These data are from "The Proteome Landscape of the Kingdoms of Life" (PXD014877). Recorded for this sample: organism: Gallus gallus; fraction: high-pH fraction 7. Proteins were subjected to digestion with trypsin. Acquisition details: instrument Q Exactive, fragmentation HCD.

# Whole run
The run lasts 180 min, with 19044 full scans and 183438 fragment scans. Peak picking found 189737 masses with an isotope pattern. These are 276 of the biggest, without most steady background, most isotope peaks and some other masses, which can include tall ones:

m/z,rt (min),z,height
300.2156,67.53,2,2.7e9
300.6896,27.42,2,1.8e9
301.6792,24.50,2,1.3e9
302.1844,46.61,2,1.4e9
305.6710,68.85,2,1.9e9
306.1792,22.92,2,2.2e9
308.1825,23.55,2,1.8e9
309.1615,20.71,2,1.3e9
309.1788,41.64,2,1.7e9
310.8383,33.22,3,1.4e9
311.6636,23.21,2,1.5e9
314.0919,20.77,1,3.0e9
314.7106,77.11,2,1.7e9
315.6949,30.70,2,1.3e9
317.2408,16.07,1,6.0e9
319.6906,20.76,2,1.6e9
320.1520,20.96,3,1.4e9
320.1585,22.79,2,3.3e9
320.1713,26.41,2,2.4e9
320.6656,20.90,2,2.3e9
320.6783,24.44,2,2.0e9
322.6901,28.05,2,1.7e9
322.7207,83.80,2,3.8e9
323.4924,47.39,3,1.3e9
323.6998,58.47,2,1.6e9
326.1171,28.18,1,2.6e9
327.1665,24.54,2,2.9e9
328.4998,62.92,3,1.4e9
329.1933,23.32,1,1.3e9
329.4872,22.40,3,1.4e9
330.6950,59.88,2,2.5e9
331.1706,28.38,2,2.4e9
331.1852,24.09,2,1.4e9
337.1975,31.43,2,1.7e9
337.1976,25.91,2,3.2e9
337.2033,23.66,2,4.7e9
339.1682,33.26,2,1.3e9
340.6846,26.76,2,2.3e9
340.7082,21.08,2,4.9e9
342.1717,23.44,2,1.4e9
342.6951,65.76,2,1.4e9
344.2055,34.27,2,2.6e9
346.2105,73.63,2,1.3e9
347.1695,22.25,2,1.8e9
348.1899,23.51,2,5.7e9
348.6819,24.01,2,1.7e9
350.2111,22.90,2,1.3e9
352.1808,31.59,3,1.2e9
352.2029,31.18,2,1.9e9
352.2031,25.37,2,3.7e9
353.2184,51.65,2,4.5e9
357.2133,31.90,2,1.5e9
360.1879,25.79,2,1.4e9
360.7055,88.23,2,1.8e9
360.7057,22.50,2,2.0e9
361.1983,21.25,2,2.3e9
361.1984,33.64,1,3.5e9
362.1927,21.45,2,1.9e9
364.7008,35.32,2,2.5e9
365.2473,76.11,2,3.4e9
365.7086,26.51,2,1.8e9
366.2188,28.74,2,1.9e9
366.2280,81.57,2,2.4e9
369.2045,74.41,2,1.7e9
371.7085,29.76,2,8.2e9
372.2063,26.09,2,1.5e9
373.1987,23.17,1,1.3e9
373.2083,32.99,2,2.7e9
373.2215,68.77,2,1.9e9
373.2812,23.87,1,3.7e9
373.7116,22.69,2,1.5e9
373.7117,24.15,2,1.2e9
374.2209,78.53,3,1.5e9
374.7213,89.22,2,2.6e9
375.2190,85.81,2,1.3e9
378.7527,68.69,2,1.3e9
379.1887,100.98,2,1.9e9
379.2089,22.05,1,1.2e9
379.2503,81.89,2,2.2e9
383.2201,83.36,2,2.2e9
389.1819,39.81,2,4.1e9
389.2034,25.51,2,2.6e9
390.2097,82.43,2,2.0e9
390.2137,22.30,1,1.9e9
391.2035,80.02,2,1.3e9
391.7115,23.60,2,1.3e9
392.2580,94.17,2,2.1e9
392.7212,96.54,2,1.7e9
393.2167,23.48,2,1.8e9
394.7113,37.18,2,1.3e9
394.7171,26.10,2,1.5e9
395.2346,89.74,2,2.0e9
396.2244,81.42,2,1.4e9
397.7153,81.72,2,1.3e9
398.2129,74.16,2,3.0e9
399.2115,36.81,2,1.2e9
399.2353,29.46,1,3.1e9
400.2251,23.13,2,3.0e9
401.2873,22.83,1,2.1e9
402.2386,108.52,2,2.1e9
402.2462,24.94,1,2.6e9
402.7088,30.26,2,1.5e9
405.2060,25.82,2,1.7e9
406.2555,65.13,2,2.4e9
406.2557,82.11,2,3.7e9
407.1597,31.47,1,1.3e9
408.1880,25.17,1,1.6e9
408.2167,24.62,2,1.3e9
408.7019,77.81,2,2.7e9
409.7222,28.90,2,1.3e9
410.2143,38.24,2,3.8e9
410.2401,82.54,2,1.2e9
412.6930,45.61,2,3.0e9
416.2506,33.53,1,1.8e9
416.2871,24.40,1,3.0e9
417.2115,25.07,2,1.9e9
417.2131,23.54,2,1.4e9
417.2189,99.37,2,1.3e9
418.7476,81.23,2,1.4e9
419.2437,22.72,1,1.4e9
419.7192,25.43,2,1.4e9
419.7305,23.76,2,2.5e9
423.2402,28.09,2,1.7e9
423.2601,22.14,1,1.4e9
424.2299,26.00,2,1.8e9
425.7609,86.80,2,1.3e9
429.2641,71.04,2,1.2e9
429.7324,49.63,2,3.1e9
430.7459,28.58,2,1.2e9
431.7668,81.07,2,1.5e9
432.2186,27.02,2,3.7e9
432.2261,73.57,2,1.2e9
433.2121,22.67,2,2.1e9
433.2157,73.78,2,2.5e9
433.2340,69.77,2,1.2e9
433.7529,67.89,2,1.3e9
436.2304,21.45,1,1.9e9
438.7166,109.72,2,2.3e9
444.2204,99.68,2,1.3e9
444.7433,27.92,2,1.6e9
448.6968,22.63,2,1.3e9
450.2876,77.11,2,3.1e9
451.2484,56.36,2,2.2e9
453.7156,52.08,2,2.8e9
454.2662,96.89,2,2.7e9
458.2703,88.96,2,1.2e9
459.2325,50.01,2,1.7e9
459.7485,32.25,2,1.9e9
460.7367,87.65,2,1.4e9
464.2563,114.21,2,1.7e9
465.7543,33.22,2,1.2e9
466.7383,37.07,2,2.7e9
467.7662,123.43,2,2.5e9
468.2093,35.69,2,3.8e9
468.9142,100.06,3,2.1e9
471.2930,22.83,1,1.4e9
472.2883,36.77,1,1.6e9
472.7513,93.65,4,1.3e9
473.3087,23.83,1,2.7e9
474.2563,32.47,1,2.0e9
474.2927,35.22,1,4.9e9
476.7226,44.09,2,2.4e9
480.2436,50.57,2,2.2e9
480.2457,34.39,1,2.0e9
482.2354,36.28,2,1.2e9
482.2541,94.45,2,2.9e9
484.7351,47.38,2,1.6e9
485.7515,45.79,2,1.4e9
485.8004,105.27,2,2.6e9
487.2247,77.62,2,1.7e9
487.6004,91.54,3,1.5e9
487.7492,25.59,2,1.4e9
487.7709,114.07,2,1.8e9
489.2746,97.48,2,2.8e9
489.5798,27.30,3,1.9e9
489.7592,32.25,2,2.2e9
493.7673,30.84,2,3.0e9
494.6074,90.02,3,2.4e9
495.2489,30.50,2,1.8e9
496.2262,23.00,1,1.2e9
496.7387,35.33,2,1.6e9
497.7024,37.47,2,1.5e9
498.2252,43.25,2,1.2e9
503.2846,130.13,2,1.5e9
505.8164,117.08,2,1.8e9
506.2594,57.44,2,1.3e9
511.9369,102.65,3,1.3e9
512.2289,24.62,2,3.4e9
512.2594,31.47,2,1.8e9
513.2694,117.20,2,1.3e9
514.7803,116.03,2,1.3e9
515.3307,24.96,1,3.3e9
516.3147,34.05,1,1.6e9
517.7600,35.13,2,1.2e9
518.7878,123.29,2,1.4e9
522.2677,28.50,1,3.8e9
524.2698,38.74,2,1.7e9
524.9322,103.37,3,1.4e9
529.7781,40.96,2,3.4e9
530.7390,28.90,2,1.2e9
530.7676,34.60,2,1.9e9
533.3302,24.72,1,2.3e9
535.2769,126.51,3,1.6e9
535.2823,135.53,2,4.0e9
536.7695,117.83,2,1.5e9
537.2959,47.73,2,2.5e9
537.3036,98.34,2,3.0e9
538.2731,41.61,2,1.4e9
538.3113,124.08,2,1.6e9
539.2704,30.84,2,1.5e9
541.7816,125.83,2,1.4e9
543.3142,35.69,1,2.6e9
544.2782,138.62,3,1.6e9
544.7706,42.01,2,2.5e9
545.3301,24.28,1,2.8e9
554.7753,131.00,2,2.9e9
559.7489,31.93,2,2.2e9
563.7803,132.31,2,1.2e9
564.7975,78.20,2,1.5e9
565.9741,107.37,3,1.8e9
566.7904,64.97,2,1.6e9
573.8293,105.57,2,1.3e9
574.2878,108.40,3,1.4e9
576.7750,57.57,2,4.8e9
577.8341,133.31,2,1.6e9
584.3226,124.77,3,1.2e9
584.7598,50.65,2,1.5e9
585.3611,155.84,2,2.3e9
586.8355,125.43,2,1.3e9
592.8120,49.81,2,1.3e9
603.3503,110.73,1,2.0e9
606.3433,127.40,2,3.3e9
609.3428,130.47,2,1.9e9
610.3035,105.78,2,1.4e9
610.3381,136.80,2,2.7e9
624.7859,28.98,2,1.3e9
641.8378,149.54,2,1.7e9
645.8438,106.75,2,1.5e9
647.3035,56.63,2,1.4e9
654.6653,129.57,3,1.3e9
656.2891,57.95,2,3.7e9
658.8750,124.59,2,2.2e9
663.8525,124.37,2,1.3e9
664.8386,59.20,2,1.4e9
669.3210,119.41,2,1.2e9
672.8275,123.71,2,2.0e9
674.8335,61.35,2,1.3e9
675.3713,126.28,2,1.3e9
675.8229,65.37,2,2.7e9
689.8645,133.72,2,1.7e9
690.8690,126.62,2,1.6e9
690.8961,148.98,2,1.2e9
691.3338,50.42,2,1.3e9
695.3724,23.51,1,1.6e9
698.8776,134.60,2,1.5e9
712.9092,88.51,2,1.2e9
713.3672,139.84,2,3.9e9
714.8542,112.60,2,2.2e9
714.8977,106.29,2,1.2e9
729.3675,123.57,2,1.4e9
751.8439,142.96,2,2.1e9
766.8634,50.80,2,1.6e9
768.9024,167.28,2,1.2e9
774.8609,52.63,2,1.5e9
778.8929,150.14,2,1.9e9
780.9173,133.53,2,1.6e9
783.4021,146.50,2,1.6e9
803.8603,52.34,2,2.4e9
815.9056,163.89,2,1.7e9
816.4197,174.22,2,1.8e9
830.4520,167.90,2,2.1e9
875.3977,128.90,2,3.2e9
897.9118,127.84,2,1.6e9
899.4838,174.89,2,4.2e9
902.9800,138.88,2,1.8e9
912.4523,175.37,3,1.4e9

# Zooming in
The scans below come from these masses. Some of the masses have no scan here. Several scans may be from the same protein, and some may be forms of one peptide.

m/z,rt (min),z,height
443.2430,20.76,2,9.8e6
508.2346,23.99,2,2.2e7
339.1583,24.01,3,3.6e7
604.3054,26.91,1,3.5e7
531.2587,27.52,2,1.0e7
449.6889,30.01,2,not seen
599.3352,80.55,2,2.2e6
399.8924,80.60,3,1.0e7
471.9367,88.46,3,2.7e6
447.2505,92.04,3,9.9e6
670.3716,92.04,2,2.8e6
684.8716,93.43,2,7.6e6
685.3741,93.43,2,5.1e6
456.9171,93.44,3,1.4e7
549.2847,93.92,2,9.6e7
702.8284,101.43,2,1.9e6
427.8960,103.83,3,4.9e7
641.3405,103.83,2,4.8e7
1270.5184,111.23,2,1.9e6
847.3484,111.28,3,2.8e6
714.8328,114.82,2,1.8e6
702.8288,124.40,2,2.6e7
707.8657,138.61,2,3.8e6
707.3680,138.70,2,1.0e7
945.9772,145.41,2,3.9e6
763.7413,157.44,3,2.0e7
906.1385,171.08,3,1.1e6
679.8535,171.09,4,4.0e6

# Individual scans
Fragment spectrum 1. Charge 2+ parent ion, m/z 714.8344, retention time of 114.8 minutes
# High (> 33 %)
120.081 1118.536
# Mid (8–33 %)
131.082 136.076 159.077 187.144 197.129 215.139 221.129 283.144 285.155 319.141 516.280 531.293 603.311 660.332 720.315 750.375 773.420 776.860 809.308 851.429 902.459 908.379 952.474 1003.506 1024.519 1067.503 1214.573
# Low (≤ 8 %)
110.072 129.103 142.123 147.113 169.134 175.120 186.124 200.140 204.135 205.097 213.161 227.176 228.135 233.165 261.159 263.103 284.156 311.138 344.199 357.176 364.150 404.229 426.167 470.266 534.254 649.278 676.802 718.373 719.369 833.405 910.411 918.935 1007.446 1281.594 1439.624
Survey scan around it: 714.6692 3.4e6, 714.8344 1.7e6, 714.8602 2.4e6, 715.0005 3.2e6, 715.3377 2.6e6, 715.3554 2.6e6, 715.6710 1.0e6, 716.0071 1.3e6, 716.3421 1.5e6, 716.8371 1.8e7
Peak assignments: 120.081 [immonium F]; 136.076 [immonium Y]; 175.120 [y1]; 283.144 [a2]; 311.138 [b2]; 357.176 [int LEN]; 426.167 [b3]; 531.293 [y4]; 660.332 [y5]; 773.420 [y6]; 902.459 [y7]; 1003.506 [y8]; 1118.536 [y9]; 1281.594 [y10]
Plausible peptides:
  FYDTELENLER	almost certain
Probable second peptide in the scan: LTFDTTFSPNTGK (2+), giving 147.113 [y1]; 204.135 [y2]; 215.139 [b2]; 516.280 [y5]; 603.311 [y6]; 750.375 [y7]; 851.429 [y8]; 952.474 [y9]; 1067.503 [y10]; 1214.573 [y11]

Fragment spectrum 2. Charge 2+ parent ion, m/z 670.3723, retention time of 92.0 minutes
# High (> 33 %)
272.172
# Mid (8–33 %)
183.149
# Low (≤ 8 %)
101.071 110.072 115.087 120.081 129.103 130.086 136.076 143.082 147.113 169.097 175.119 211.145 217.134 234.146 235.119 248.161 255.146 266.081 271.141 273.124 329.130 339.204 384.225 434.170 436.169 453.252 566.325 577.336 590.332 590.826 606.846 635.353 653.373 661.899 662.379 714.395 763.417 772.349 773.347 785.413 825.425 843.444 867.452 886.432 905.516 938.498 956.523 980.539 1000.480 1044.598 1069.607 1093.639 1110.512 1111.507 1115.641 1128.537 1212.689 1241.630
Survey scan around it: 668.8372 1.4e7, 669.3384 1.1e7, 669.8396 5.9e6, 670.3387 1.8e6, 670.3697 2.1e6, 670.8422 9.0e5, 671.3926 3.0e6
Peak assignments: 101.071 [immonium Q]; 110.072 [immonium H]; 115.087 [a2]; 120.081 [immonium F]; 129.103 [y1-H2O]; 130.086 [y1-NH3]; 143.082 [b2]; 147.113 [y1]; 234.146 [y2]; 271.141 [b3]; 384.225 [b4]; 577.336 [y5]; 590.332 [y10-H2O++]; 590.826 [y10-NH3++]; 714.395 [y6]; 763.417 [b7]; 825.425 [y7-H2O]; 843.444 [y7]; 956.523 [y8]; 1069.607 [y9]
Plausible peptides:
  AAQLLEHPFVSK	almost certain

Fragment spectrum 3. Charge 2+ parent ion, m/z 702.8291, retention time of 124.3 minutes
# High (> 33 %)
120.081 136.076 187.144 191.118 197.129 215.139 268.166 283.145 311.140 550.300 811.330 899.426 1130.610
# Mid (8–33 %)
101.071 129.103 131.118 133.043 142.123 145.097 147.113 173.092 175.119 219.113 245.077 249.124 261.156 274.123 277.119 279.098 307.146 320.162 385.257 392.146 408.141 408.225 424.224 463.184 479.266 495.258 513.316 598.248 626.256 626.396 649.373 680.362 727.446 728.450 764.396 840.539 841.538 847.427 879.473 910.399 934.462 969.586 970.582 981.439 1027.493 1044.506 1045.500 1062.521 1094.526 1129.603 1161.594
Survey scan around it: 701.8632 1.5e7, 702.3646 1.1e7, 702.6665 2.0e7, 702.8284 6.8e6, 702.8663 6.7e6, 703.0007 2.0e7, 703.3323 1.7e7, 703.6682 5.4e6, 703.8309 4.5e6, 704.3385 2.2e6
Peak assignments: 120.081 [immonium F]; 129.103 [y1-H2O]; 133.043 [immonium C(cam)]; 136.076 [immonium Y]; 147.113 [y1]; 268.166 [int AVP]; 283.145 [a2]; 307.146 [y2]; 311.140 [b2]; 408.141 [int YDE]; 424.224 [b3]; 495.258 [b4]; 811.330 [y6]; 910.399 [y7]; 981.439 [y8]; 1094.526 [y9]
Plausible peptides:
  YFLAVPYDEC[Carbamidomethyl]K	almost certain
Probable second peptide in the scan: LC[Carbamidomethyl]C[Carbamidomethyl]ELTLQPLR (2+), giving 175.119 [y1]; 274.123 [b2]; 385.257 [y3]; 513.316 [y4]; 626.396 [y5]; 727.446 [y6]; 1129.603 [y9]

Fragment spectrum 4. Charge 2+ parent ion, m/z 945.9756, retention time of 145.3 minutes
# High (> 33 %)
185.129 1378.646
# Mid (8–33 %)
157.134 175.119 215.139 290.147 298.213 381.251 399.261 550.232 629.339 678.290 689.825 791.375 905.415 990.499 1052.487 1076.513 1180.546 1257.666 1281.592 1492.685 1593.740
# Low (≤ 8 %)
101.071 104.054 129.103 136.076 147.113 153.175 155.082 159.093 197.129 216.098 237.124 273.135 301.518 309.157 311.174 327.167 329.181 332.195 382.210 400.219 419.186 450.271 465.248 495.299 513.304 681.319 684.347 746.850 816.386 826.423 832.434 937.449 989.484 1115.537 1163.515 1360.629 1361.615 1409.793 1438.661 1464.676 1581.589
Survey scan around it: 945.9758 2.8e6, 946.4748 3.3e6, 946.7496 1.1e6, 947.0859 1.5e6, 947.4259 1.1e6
Peak assignments: 101.071 [immonium Q]; 104.054 [immonium M]; 157.134 [a2]; 175.119 [y1]; 185.129 [b2]; 197.129 [int IT-H2O]; 215.139 [int IT]; 216.098 [int TN]; 290.147 [y2]; 298.213 [b3]; 309.157 [int PTQ-H2O]; 311.174 [int ITN-H2O]; 327.167 [int PTQ]; 329.181 [int ITN]; 381.251 [b4-H2O]; 399.261 [b4]; 419.186 [y3]; 495.299 [b5-H2O]; 513.304 [b5]; 550.232 [y4]; 678.290 [y5]; 681.319 [y11-NH3++]; 689.825 [y11++]; 746.850 [y12++]; 791.375 [y6]; 905.415 [y7]; 1052.487 [y8]; 1163.515 [y9-NH3]; 1180.546 [y9]; 1281.592 [y10]; 1360.629 [y11-H2O]; 1361.615 [y11-NH3]; 1378.646 [y11]; 1492.685 [y12]; 1593.740 [y13]
Plausible peptides:
  ALITNPTQFNLQMEDR	almost certain
Probable second peptide in the scan: YPSFTSSGSC[Carbamidomethyl]SSMSDPGLGTGGWSIANK (3+), giving 147.113 [y1]; 332.195 [y3]; 832.434 [y8]; 990.499 [y10]; 1257.666 [y13]; 1581.589 [b15]

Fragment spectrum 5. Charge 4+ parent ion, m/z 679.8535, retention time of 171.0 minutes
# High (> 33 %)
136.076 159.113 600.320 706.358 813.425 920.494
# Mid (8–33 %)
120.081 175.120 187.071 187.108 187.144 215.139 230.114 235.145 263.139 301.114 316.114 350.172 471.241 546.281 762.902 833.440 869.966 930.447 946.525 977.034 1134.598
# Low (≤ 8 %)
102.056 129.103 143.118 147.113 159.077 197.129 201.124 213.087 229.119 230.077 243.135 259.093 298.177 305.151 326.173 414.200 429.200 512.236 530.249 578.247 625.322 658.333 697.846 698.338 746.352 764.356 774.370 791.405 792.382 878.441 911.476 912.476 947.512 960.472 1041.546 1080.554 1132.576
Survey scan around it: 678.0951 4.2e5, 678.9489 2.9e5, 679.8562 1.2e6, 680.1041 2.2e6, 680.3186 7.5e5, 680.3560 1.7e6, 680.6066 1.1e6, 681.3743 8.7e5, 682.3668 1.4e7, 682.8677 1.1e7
Peak assignments: 102.056 [immonium E]; 136.076 [immonium Y]; 159.077 [int GE-CO]; 159.113 [a2]; 175.120 [y1]; 187.071 [int GE]; 187.108 [b2]; 187.144 [int LT-CO]; 197.129 [int LT-H2O]; 201.124 [int DL-CO]; 213.087 [int PD]; 215.139 [int LT]; 229.119 [int DL]; 235.145 [int VY-CO]; 243.135 [int EL]; 259.093 [int EE]; 263.139 [int VY]; 316.114 [int GEE]; 326.173 [int LPD]; 350.172 [b3]; 429.200 [int GEEL]; 471.241 [y12+++]; 546.281 [y4]; 600.320 [y10++]; 697.846 [y12-NH3++]; 706.358 [y12++]; 762.902 [y13++]; 764.356 [b7]; 813.425 [y14++]; 869.966 [y15++]; 920.494 [y16++]; 930.447 [y8]; 960.472 [b9-H2O]; 977.034 [y17++]; 1041.546 [y18++]; 1134.598 [y20++]
Plausible peptides:
  SVYVGEELTITLPDLRPATDYHAR	almost certain

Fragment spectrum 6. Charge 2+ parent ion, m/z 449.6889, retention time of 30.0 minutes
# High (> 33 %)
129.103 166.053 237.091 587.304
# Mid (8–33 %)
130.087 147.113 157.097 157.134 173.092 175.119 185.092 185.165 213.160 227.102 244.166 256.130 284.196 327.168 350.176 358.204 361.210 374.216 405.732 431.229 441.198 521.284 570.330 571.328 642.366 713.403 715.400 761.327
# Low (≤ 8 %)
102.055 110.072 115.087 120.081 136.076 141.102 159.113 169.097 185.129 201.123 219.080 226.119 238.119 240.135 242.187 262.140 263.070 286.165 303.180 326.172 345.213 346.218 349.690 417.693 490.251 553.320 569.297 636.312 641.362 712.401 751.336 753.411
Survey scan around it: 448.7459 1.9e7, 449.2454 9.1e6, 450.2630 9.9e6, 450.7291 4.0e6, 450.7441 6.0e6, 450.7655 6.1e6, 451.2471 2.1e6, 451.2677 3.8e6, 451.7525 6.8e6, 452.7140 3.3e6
Peak assignments: 120.081 [immonium F]; 175.119 [y1]; 263.070 [b2]; 303.180 [y2]; 374.216 [y3]; 417.693 [precursor-CH4SO++]; 521.284 [y4]; 636.312 [y5]; 751.336 [y6]
Plausible peptides:
  M[Oxidation]DDFAQR	highly likely

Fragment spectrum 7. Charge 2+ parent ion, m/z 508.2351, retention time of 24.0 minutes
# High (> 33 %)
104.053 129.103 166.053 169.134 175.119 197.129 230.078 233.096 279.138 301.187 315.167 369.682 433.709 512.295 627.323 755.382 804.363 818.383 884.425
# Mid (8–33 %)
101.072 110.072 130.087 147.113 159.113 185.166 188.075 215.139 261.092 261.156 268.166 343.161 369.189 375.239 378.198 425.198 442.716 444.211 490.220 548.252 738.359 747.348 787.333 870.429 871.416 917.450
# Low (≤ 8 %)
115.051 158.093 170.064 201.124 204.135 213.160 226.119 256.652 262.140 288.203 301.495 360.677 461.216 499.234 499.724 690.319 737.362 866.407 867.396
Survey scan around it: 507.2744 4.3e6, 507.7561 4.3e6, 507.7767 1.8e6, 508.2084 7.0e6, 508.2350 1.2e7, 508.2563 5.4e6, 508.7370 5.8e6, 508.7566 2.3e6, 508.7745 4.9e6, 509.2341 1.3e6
Peak assignments: 101.072 [immonium Q]; 104.053 [immonium M]; 110.072 [immonium H]; 158.093 [y1-NH3]; 175.119 [y1]; 201.124 [int SL]; 233.096 [a2]; 256.652 [y4++]; 261.092 [b2]; 288.203 [y2]; 369.189 [y6-H2O++]; 369.682 [y6-NH3++]; 375.239 [y3]; 378.198 [y6++]; 433.709 [y7-H2O++]; 442.716 [y7++]; 499.234 [precursor-H2O++]; 499.724 [precursor-NH3++]; 512.295 [y4]; 627.323 [y5]; 737.362 [y6-H2O]; 738.359 [y6-NH3]; 755.382 [y6]; 866.407 [y7-H2O]; 867.396 [y7-NH3]; 884.425 [y7]
Plausible peptides:
  MEQDHSLR	almost certain

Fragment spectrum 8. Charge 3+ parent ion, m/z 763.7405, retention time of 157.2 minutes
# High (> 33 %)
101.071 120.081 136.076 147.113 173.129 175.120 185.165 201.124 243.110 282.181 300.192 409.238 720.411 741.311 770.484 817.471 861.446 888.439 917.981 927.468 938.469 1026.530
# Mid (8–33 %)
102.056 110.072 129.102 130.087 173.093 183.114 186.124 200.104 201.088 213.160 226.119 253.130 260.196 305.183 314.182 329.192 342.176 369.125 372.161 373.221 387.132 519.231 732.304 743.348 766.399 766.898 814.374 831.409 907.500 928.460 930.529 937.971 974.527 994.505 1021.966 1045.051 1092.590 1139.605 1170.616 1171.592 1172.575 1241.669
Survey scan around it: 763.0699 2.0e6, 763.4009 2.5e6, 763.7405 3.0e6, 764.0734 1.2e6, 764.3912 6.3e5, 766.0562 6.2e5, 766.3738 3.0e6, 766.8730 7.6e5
Peak assignments: 101.071 [a2]; 120.081 [immonium F]; 129.102 [y1-H2O]; 130.087 [y1-NH3]; 147.113 [y1]; 201.124 [y2-NH3]; 243.110 [b3]; 305.183 [y3]; 314.182 [a4]; 342.176 [b4]; 861.446 [y16++]; 907.500 [y9]; 917.981 [y17++]; 974.527 [y18++]; 1092.590 [y10]
Plausible peptides:
  AGNVLLTQDGDIK[Carbamidomethyl]LADFGVSAK	less likely

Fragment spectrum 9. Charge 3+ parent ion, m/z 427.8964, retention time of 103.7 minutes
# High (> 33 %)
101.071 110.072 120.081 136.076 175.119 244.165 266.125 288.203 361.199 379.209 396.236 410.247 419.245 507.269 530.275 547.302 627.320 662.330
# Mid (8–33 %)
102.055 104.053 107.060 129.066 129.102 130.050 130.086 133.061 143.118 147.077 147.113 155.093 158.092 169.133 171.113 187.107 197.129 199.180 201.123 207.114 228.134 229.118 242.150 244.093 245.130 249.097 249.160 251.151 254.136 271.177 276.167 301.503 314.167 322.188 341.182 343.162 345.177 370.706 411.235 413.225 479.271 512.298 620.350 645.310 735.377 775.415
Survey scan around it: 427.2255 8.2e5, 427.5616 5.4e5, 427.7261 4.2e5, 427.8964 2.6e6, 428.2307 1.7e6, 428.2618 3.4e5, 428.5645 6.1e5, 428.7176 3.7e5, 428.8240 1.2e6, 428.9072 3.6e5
Peak assignments: 101.071 [immonium Q]; 104.053 [immonium M]; 110.072 [immonium H]; 158.092 [y1-NH3]; 175.119 [y1]; 201.123 [int LD-CO]; 229.118 [int LD]; 242.150 [int QL]; 244.093 [int DQ]; 245.130 [b4-H2O++]; 249.097 [b2-NH3]; 254.136 [b4++]; 266.125 [b2]; 271.177 [y2-NH3]; 288.203 [y2]; 361.199 [b3-H2O]; 379.209 [b3]; 419.245 [y3]; 479.271 [a4]; 507.269 [b4]; 530.275 [y4-NH3]; 547.302 [y4]; 620.350 [b5]; 662.330 [y5]; 735.377 [b6]; 775.415 [y6]
Plausible peptides:
  HQLQLDQMLR	almost certain

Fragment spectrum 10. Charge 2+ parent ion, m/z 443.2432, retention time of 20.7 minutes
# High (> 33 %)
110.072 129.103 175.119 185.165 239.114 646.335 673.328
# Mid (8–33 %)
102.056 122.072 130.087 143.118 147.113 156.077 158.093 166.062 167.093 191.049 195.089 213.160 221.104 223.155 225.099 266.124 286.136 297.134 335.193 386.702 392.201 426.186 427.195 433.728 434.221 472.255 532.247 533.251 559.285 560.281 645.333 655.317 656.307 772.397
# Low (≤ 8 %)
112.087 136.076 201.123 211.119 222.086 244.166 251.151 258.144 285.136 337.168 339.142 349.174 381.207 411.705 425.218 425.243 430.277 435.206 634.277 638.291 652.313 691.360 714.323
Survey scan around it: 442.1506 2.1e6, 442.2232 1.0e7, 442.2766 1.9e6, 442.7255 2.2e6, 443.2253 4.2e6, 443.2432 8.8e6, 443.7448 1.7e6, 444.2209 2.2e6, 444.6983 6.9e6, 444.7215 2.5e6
Peak assignments: 110.072 [immonium H]; 129.103 [y1-H2O]; 130.087 [y1-NH3]; 147.113 [y1]; 185.165 [a2]; 213.160 [b2]; 335.193 [y3]; 337.168 [y6++]; 339.142 [int NSH]; 386.702 [y7++]; 472.255 [y4]; 559.285 [y5]; 655.317 [y6-H2O]; 656.307 [y6-NH3]; 673.328 [y6]; 772.397 [y7]
Plausible peptides:
  LVNSHSTK	almost certain

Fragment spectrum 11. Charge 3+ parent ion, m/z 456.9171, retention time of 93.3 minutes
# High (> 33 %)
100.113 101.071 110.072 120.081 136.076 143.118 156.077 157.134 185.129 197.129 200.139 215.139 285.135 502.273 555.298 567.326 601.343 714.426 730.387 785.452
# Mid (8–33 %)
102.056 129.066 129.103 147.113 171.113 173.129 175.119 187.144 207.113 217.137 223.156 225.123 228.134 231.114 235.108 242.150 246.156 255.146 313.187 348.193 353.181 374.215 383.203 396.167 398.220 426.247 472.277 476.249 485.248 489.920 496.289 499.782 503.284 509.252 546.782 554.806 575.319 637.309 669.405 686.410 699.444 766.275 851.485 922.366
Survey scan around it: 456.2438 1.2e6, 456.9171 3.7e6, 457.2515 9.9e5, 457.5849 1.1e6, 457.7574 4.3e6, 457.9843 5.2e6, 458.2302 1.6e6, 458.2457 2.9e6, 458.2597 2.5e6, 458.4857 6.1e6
Peak assignments: 101.071 [immonium Q]; 102.056 [a1]; 110.072 [immonium H]; 120.081 [immonium F]; 175.119 [y1]; 215.139 [a2]; 225.123 [b2-H2O]; 246.156 [y2]; 353.181 [b3-H2O]; 374.215 [y3]; 398.220 [int FHI]; 426.247 [y7++]; 485.248 [y4-NH3]; 499.782 [y8++]; 502.273 [y4]; 555.298 [y9-NH3++]; 601.343 [y5]; 637.309 [b5-H2O]; 714.426 [y6]; 851.485 [y7]
Plausible peptides:
  ELQFHIVQQAR	almost certain

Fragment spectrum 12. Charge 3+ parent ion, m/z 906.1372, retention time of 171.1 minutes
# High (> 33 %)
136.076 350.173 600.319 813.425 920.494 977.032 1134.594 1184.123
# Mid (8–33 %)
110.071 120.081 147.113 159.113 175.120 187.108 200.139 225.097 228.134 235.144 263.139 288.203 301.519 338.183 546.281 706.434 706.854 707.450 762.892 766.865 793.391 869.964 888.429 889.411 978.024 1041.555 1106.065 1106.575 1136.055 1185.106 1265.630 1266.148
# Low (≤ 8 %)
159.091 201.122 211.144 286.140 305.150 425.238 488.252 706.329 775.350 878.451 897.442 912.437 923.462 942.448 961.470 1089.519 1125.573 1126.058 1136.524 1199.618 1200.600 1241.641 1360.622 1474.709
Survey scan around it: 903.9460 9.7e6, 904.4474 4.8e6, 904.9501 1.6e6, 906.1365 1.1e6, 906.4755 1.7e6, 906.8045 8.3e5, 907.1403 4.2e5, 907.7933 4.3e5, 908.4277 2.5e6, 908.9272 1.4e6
Same neutral mass as scan 5, in a different charge state and at about the same time. The peaks in common include that scan's y10++, y13++, y14++, y15++, y16++, y17++, y18++ and y20++.
Peak assignments: 110.071 [immonium H]; 136.076 [immonium Y]; 159.113 [a2]; 175.120 [y1]; 187.108 [b2]; 211.144 [int LP]; 235.144 [int VY-CO]; 263.139 [int VY]; 286.140 [int VGE]; 350.173 [b3]; 488.252 [b5-H2O]; 546.281 [y4]; 600.319 [y10++]; 762.892 [y13++]; 813.425 [y14++]; 869.964 [y15++]; 912.437 [y8-H2O]; 920.494 [y16++]; 977.032 [y17++]; 978.024 [b18++]; 1041.555 [y18++]; 1106.065 [y19++]; 1106.575 [y19++ isotope]; 1125.573 [y20-H2O++]; 1126.058 [y20-NH3++]; 1134.594 [y20++]; 1184.123 [y21++]; 1199.618 [y10]; 1265.630 [y22++]
Plausible peptides:
  SVYVGEELTITLPDLRPATDYHAR	almost certain

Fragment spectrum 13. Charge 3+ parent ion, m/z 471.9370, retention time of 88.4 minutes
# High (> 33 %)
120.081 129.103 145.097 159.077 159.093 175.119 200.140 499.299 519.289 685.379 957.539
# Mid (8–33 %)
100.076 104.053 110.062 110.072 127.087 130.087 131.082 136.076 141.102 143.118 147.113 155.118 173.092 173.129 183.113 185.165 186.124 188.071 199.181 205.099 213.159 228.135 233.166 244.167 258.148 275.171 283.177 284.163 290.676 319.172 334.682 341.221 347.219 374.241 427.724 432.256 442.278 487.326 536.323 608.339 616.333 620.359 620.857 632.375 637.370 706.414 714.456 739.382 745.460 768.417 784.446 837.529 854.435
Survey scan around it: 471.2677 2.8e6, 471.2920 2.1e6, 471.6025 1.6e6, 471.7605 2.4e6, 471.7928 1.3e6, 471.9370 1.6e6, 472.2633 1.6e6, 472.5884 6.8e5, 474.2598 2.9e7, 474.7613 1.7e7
Peak assignments: 145.097 [a2]; 173.092 [b2]; 175.119 [y1]; 228.135 [b5++]; 258.148 [int LSG]; 283.177 [int PGK]; 319.172 [y3]; 432.256 [y4]; 519.289 [y5]; 608.339 [int PGKPDI]; 620.359 [y12++]; 620.857 [y12++ isotope]; 632.375 [y6]; 745.460 [y7]; 957.539 [y9]
Plausible peptides:
  ATPGKPDIISLSGR at M+2	almost certain

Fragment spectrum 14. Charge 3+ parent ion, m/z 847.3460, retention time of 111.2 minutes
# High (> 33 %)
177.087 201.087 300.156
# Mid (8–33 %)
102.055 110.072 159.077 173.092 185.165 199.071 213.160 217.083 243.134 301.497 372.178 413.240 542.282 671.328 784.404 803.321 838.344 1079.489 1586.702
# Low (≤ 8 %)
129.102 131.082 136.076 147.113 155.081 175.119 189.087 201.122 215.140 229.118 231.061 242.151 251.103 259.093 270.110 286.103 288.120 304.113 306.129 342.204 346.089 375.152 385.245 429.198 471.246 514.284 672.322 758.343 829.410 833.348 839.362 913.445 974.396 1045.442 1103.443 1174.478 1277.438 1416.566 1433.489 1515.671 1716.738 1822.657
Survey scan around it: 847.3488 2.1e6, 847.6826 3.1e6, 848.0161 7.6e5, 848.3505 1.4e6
Peak assignments: 102.055 [immonium E]; 159.077 [y2-H2O]; 173.092 [a2]; 177.087 [y2]; 185.165 [int VL-CO]; 189.087 [int SE-CO]; 199.071 [int SE-H2O]; 201.087 [b2]; 201.122 [int EV-CO]; 213.160 [int VL]; 215.140 [int LE-CO]; 217.083 [int SE]; 229.118 [int EV]; 231.061 [int DD]; 243.134 [int LE]; 259.093 [int EE]; 286.103 [int SSE-H2O]; 288.120 [y3-H2O]; 300.156 [b3]; 304.113 [int SSE]; 306.129 [y3]; 342.204 [int EVL]; 346.089 [int DDD]; 372.178 [int LEE]; 375.152 [y4-H2O]; 385.245 [a4]; 413.240 [b4]; 471.246 [int EVLE]; 514.284 [a5]; 542.282 [b5]; 671.328 [b6]; 758.343 [b13++]; 784.404 [b7]; 913.445 [b8]; 1515.671 [b13]; 1586.702 [b14]
Plausible peptides:
  AEVLEEIEDSRDEAEDDDSSESA	almost certain

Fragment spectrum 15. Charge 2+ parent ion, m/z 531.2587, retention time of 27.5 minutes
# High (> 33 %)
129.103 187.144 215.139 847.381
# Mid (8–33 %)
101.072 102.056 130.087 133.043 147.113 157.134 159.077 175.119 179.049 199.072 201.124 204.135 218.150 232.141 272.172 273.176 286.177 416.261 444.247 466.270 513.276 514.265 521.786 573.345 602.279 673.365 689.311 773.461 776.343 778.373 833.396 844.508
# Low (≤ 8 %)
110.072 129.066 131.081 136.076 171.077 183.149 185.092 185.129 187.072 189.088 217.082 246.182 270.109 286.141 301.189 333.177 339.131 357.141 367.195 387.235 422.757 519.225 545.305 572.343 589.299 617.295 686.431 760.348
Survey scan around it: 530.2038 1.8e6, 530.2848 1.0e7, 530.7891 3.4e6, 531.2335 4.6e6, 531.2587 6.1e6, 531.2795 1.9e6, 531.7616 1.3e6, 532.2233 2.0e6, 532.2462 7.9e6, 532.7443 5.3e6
Peak assignments: 102.056 [immonium E]; 129.103 [y1-H2O]; 130.087 [y1-NH3]; 147.113 [y1]; 187.144 [a2]; 204.135 [y2]; 215.139 [b2]; 270.109 [int GPD]; 286.177 [b3]; 333.177 [y3]; 357.141 [int SGPD]; 602.279 [y6]; 689.311 [y7]; 776.343 [y8]; 847.381 [y9]
Plausible peptides:
  TLASSGPDEGK	almost certain

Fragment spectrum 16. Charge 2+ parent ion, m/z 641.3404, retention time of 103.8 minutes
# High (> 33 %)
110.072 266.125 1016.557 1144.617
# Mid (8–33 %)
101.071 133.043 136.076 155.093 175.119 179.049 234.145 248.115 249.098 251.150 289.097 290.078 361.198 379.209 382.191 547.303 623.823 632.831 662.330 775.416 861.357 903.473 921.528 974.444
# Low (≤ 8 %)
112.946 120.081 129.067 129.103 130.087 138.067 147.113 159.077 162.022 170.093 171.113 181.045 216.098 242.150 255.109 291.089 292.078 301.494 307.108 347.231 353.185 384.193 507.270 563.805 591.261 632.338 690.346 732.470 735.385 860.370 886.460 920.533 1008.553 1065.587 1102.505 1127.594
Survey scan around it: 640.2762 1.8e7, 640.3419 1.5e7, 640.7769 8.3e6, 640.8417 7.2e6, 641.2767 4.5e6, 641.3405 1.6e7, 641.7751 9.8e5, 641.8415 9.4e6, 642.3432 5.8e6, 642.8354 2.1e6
Same neutral mass as scan 9, at another charge and at about the same time. The peaks in common include scan 9's b2, b3, b4, b6, y1, y4, y5 and y6.
Peak assignments: 101.071 [immonium Q]; 110.072 [immonium H]; 175.119 [y1]; 242.150 [int QL]; 248.115 [b2-H2O]; 249.098 [b2-NH3]; 266.125 [b2]; 361.198 [b3-H2O]; 379.209 [b3]; 507.270 [b4]; 547.303 [y4]; 563.805 [y9-H2O++]; 632.338 [precursor-H2O++]; 632.831 [precursor-NH3++]; 662.330 [y5]; 735.385 [b6]; 775.416 [y6]; 903.473 [y7]; 1016.557 [y8]; 1127.594 [y9-NH3]; 1144.617 [y9]
Plausible peptides:
  HQLQLDQMLR	almost certain

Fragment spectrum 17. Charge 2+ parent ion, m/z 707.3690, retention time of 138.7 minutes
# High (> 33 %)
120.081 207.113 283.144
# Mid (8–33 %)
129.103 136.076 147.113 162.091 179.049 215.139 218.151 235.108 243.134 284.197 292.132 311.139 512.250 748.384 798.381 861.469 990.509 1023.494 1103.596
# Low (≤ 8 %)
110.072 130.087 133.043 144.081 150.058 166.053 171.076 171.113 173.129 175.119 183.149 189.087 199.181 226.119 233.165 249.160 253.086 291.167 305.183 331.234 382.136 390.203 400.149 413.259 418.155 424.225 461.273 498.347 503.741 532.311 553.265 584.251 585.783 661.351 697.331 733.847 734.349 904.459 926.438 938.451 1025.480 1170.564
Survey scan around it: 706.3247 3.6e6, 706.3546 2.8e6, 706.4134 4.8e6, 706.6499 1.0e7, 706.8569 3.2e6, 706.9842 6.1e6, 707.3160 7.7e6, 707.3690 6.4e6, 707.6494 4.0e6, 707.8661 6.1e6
Peak assignments: 120.081 [immonium F]; 129.103 [y1-H2O]; 130.087 [y1-NH3]; 136.076 [immonium Y]; 147.113 [y1]; 283.144 [a2]; 291.167 [y3]; 311.139 [b2]; 390.203 [int FLE]; 424.225 [b3]; 461.273 [y5]; 532.311 [y6]; 553.265 [b4]; 661.351 [y7]; 748.384 [y8]; 861.469 [y9]; 990.509 [y10]; 1103.596 [y11]
Plausible peptides:
  YFLEISEAGIGSK	almost certain

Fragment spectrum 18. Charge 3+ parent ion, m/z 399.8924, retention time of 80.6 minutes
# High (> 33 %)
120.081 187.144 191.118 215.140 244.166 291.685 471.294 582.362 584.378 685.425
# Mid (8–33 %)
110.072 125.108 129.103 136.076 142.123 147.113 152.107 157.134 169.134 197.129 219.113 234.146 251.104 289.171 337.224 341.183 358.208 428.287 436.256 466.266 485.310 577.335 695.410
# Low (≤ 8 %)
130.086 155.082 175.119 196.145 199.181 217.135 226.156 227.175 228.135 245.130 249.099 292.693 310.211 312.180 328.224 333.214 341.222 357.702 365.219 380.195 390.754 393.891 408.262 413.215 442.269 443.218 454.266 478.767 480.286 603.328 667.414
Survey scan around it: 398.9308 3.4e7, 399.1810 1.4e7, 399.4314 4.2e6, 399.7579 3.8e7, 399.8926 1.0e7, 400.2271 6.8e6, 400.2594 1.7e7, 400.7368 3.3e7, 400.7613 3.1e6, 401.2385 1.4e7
Compared with scan 2, the neutral mass is about 142.07 Da lighter. Shared peaks include scan 2's y1, y2 and y5.
Peak assignments: 110.072 [immonium H]; 120.081 [immonium F]; 129.103 [y1-H2O]; 130.086 [y1-NH3]; 147.113 [y1]; 234.146 [y2]; 289.171 [y5++]; 333.214 [y3]; 337.224 [b3-H2O]; 357.702 [y6++]; 393.891 [precursor-H2O+++]; 413.215 [y7-H2O++]; 466.266 [b4-H2O]; 478.767 [y8++]; 480.286 [y4]; 577.335 [y5]; 603.328 [b5-H2O]
Plausible peptides:
  QLLEHPFVSK	almost certain

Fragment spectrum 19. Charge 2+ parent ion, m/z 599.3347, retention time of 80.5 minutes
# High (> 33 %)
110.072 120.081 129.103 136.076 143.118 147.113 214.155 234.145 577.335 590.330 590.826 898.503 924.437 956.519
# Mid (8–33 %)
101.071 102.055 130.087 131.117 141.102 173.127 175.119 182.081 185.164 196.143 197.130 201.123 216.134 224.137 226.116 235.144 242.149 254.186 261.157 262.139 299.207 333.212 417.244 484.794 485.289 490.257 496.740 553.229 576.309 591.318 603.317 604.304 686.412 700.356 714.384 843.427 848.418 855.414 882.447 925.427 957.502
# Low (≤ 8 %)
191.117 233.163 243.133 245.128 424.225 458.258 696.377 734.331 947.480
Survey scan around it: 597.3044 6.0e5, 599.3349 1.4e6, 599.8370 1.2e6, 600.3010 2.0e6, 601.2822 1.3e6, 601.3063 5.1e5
Same neutral mass as scan 18, at another charge and at about the same time. Shared peaks include scan 18's y1, y2, y3 and y5.
Peak assignments: 101.071 [a1]; 102.055 [immonium E]; 110.072 [immonium H]; 120.081 [immonium F]; 129.103 [y1-H2O]; 130.087 [y1-NH3]; 147.113 [y1]; 214.155 [a2]; 216.134 [y2-H2O]; 224.137 [b2-H2O]; 234.145 [y2]; 242.149 [b2]; 243.133 [int LE]; 245.128 [int PF]; 333.212 [y3]; 424.225 [b7-H2O++]; 577.335 [y5]; 590.330 [precursor-H2O++]; 590.826 [precursor-NH3++]; 603.317 [b5-H2O]; 604.304 [b5-NH3]; 696.377 [y6-H2O]; 714.384 [y6]; 843.427 [y7]; 848.418 [b7-NH3]; 947.480 [b8-NH3]; 956.519 [y8]
Plausible peptides:
  QLLEHPFVSK	almost certain

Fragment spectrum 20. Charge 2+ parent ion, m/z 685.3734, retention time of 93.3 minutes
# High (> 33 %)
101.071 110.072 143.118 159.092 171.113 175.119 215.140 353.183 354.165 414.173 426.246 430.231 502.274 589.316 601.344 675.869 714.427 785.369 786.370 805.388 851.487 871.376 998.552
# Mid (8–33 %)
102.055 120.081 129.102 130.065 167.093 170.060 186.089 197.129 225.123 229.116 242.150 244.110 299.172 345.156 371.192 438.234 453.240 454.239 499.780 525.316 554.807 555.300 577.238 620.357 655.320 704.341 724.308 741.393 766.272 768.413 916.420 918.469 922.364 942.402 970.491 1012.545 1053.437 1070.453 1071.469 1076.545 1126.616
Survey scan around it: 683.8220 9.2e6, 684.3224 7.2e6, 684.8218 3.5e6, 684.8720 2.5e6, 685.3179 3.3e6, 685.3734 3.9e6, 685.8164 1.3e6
Peak assignments: 101.071 [immonium Q]; 102.055 [a1]; 110.072 [immonium H]; 120.081 [immonium F]; 175.119 [y1]; 215.140 [a2]; 225.123 [b2-H2O]; 242.150 [int LQ]; 353.183 [b3-H2O]; 354.165 [b3-NH3]; 371.192 [b3]; 426.246 [y7++]; 499.780 [y8++]; 502.274 [y4]; 555.300 [y9-NH3++]; 601.344 [y5]; 620.357 [y10++]; 655.320 [b5]; 675.869 [precursor-H2O++]; 714.427 [y6]; 768.413 [b6]; 851.487 [y7]; 998.552 [y8]; 1126.616 [y9]
Plausible peptides:
  ELQFHIVQQAR at M+1	almost certain

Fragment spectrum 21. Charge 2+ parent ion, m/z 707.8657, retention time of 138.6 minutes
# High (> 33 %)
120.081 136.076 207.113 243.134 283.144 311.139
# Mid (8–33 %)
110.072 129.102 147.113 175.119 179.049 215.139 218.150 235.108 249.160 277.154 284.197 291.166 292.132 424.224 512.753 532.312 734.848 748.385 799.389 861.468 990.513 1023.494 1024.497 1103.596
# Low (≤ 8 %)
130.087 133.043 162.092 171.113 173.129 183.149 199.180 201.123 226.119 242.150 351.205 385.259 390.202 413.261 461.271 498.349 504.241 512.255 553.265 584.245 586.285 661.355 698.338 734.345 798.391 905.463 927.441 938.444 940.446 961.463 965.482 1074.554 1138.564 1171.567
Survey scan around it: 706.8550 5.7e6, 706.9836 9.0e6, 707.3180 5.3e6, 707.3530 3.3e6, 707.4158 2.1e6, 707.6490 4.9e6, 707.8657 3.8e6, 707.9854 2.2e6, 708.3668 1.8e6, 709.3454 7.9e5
Peak assignments: 120.081 [immonium F]; 129.102 [y1-H2O]; 130.087 [y1-NH3]; 136.076 [immonium Y]; 147.113 [y1]; 171.113 [int GI]; 173.129 [int IS-CO]; 201.123 [int IS]; 215.139 [int LE-CO]; 242.150 [int AGI]; 243.134 [int LE]; 283.144 [a2]; 291.166 [y3]; 311.139 [b2]; 390.202 [int FLE]; 424.224 [b3]; 461.271 [y5]; 532.312 [y6]; 553.265 [b4]; 661.355 [y7]; 748.385 [y8]; 861.468 [y9]; 990.513 [y10]; 1103.596 [y11]
Plausible peptides:
  YFLEISEAGIGSK at M+1	almost certain

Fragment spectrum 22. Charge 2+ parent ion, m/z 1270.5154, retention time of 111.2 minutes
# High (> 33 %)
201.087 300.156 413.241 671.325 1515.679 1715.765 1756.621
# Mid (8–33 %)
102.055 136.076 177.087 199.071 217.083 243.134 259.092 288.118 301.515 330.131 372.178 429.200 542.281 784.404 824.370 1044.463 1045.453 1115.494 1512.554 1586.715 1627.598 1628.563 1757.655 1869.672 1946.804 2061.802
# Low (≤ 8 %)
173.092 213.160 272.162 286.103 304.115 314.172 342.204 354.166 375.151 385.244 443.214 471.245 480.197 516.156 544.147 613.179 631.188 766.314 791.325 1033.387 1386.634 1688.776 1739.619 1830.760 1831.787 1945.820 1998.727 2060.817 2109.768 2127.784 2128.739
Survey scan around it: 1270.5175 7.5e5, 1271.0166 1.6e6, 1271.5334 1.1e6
Same neutral mass as scan 14, in a different charge state and at about the same time. The peaks in common include scan 14's b3, b4, b5, b6, b7, b13, b14 and y2.
Peak assignments: 102.055 [immonium E]; 173.092 [a2]; 177.087 [y2]; 199.071 [int SE-H2O]; 201.087 [b2]; 213.160 [int VL]; 217.083 [int SE]; 243.134 [int LE]; 259.092 [int EE]; 272.162 [a3]; 286.103 [int SSE-H2O]; 288.118 [y3-H2O]; 300.156 [b3]; 304.115 [int SSE]; 330.131 [int EAE]; 342.204 [int EVL]; 354.166 [int LEE-H2O]; 372.178 [int LEE]; 375.151 [y4-H2O]; 385.244 [a4]; 413.241 [b4]; 471.245 [int EVLE]; 480.197 [y5]; 542.281 [b5]; 671.325 [b6]; 784.404 [b7]; 1115.494 [b10]; 1386.634 [b12]; 1512.554 [y14]; 1515.679 [b13]; 1586.715 [b14]; 1627.598 [y15]; 1715.765 [b15]; 1739.619 [y16-NH3]; 1756.621 [y16]; 1830.760 [b16]; 1945.820 [b17]; 1998.727 [y18]; 2060.817 [b18]; 2109.768 [y19-H2O]; 2127.784 [y19]
Plausible peptides:
  AEVLEEIEDSRDEAEDDDSSESA	almost certain

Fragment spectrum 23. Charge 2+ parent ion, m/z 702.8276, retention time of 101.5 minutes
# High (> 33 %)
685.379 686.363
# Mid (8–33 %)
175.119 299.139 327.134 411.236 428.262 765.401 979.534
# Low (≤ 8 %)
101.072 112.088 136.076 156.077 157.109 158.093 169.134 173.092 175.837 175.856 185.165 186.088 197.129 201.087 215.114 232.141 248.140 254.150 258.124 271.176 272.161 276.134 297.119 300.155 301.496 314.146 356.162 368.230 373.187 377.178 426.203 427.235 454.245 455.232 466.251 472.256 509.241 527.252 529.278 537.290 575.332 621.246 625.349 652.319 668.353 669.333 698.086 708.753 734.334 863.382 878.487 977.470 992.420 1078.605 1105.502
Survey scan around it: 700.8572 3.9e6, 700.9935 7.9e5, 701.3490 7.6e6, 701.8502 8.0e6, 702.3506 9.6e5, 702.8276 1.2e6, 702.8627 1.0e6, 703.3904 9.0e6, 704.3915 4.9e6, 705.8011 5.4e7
Relative to scan 22, the neutral mass is about 1135.38 Da lighter. The peaks in common include scan 22's b2 and b3. Shifted by that mass: scan 22's y14 to 377.178 (y3 here), y16 to 621.246 (y5 here), y19 to 992.420 (y8 here).
Peak assignments: 112.088 [immonium R-NH3]; 173.092 [a2]; 201.087 [b2]; 272.161 [a3]; 300.155 [b3]; 377.178 [y3]; 621.246 [y5]; 734.334 [y6]; 863.382 [y7]; 992.420 [y8]; 1105.502 [y9]
Plausible peptides:
  AEVLEEIEDSRD	highly likely

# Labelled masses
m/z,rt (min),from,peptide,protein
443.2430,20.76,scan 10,LVNSHSTK,STK10
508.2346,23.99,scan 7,MEQDHSLR,STK10
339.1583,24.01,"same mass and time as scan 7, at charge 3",MEQDHSLR,STK10
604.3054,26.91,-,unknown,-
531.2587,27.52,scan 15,TLASSGPDEGK,STK10
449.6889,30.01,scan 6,M[Oxidation]DDFAQR,STK10
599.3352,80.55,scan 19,QLLEHPFVSK,STK10
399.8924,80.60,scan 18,QLLEHPFVSK,STK10
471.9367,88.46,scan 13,ATPGKPDIISLSGR at M+2,STK10
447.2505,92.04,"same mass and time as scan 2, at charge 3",AAQLLEHPFVSK,STK10
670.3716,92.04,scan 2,AAQLLEHPFVSK,STK10
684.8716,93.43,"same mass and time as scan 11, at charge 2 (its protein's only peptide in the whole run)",ELQFHIVQQAR,SNRNP48 (rests on one peptide)
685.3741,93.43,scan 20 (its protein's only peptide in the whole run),ELQFHIVQQAR at M+1,SNRNP48 (rests on one peptide)
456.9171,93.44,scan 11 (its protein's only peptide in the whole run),ELQFHIVQQAR,SNRNP48 (rests on one peptide)
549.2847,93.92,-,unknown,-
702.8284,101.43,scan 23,AEVLEEIEDSRD,STK10
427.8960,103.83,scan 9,HQLQLDQMLR,STK10
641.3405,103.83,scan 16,HQLQLDQMLR,STK10
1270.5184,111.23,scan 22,AEVLEEIEDSRDEAEDDDSSESA,STK10
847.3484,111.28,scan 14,AEVLEEIEDSRDEAEDDDSSESA,STK10
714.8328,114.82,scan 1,FYDTELENLER,STK10
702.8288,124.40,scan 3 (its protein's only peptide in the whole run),YFLAVPYDEC[Carbamidomethyl]K,NMRK2 (rests on one peptide)
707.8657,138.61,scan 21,YFLEISEAGIGSK at M+1,Fibronectin type-III domain-containing protein (A0A8V0Z3M5)
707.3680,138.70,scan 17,YFLEISEAGIGSK,Fibronectin type-III domain-containing protein (A0A8V0Z3M5)
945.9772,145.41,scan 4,ALITNPTQFNLQMEDR,Fibronectin type-III domain-containing protein (A0A8V0Z3M5)
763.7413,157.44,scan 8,AGNVLLTQDGDIK[Carbamidomethyl]LADFGVSAK (only a guess),"STK10, if the peptide is right"
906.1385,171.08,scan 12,SVYVGEELTITLPDLRPATDYHAR,Fibronectin type-III domain-containing protein (A0A8V0Z3M5)
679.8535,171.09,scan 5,SVYVGEELTITLPDLRPATDYHAR,Fibronectin type-III domain-containing protein (A0A8V0Z3M5)

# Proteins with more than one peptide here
- Scans 1, 2, 6, 7, 9, 10, 13, 14, 15, 16, 18, 19, 22 and 23: 11 peptides of Serine/threonine-protein kinase 10 (STK10, F1NBT0). These scans cover residues 285-296, 312-334, 396-428, 588-597, 609-619, 628-635 and 685-691 of its 969 residues. Scan 8 may belong here too.
- Scans 4, 5, 12, 17 and 21: 3 peptides of Fibronectin type-III domain-containing protein (LOC422151, A0A8V0Z3M5). These scans cover residues 320-343, 595-607 and 973-988 of its 1192 residues.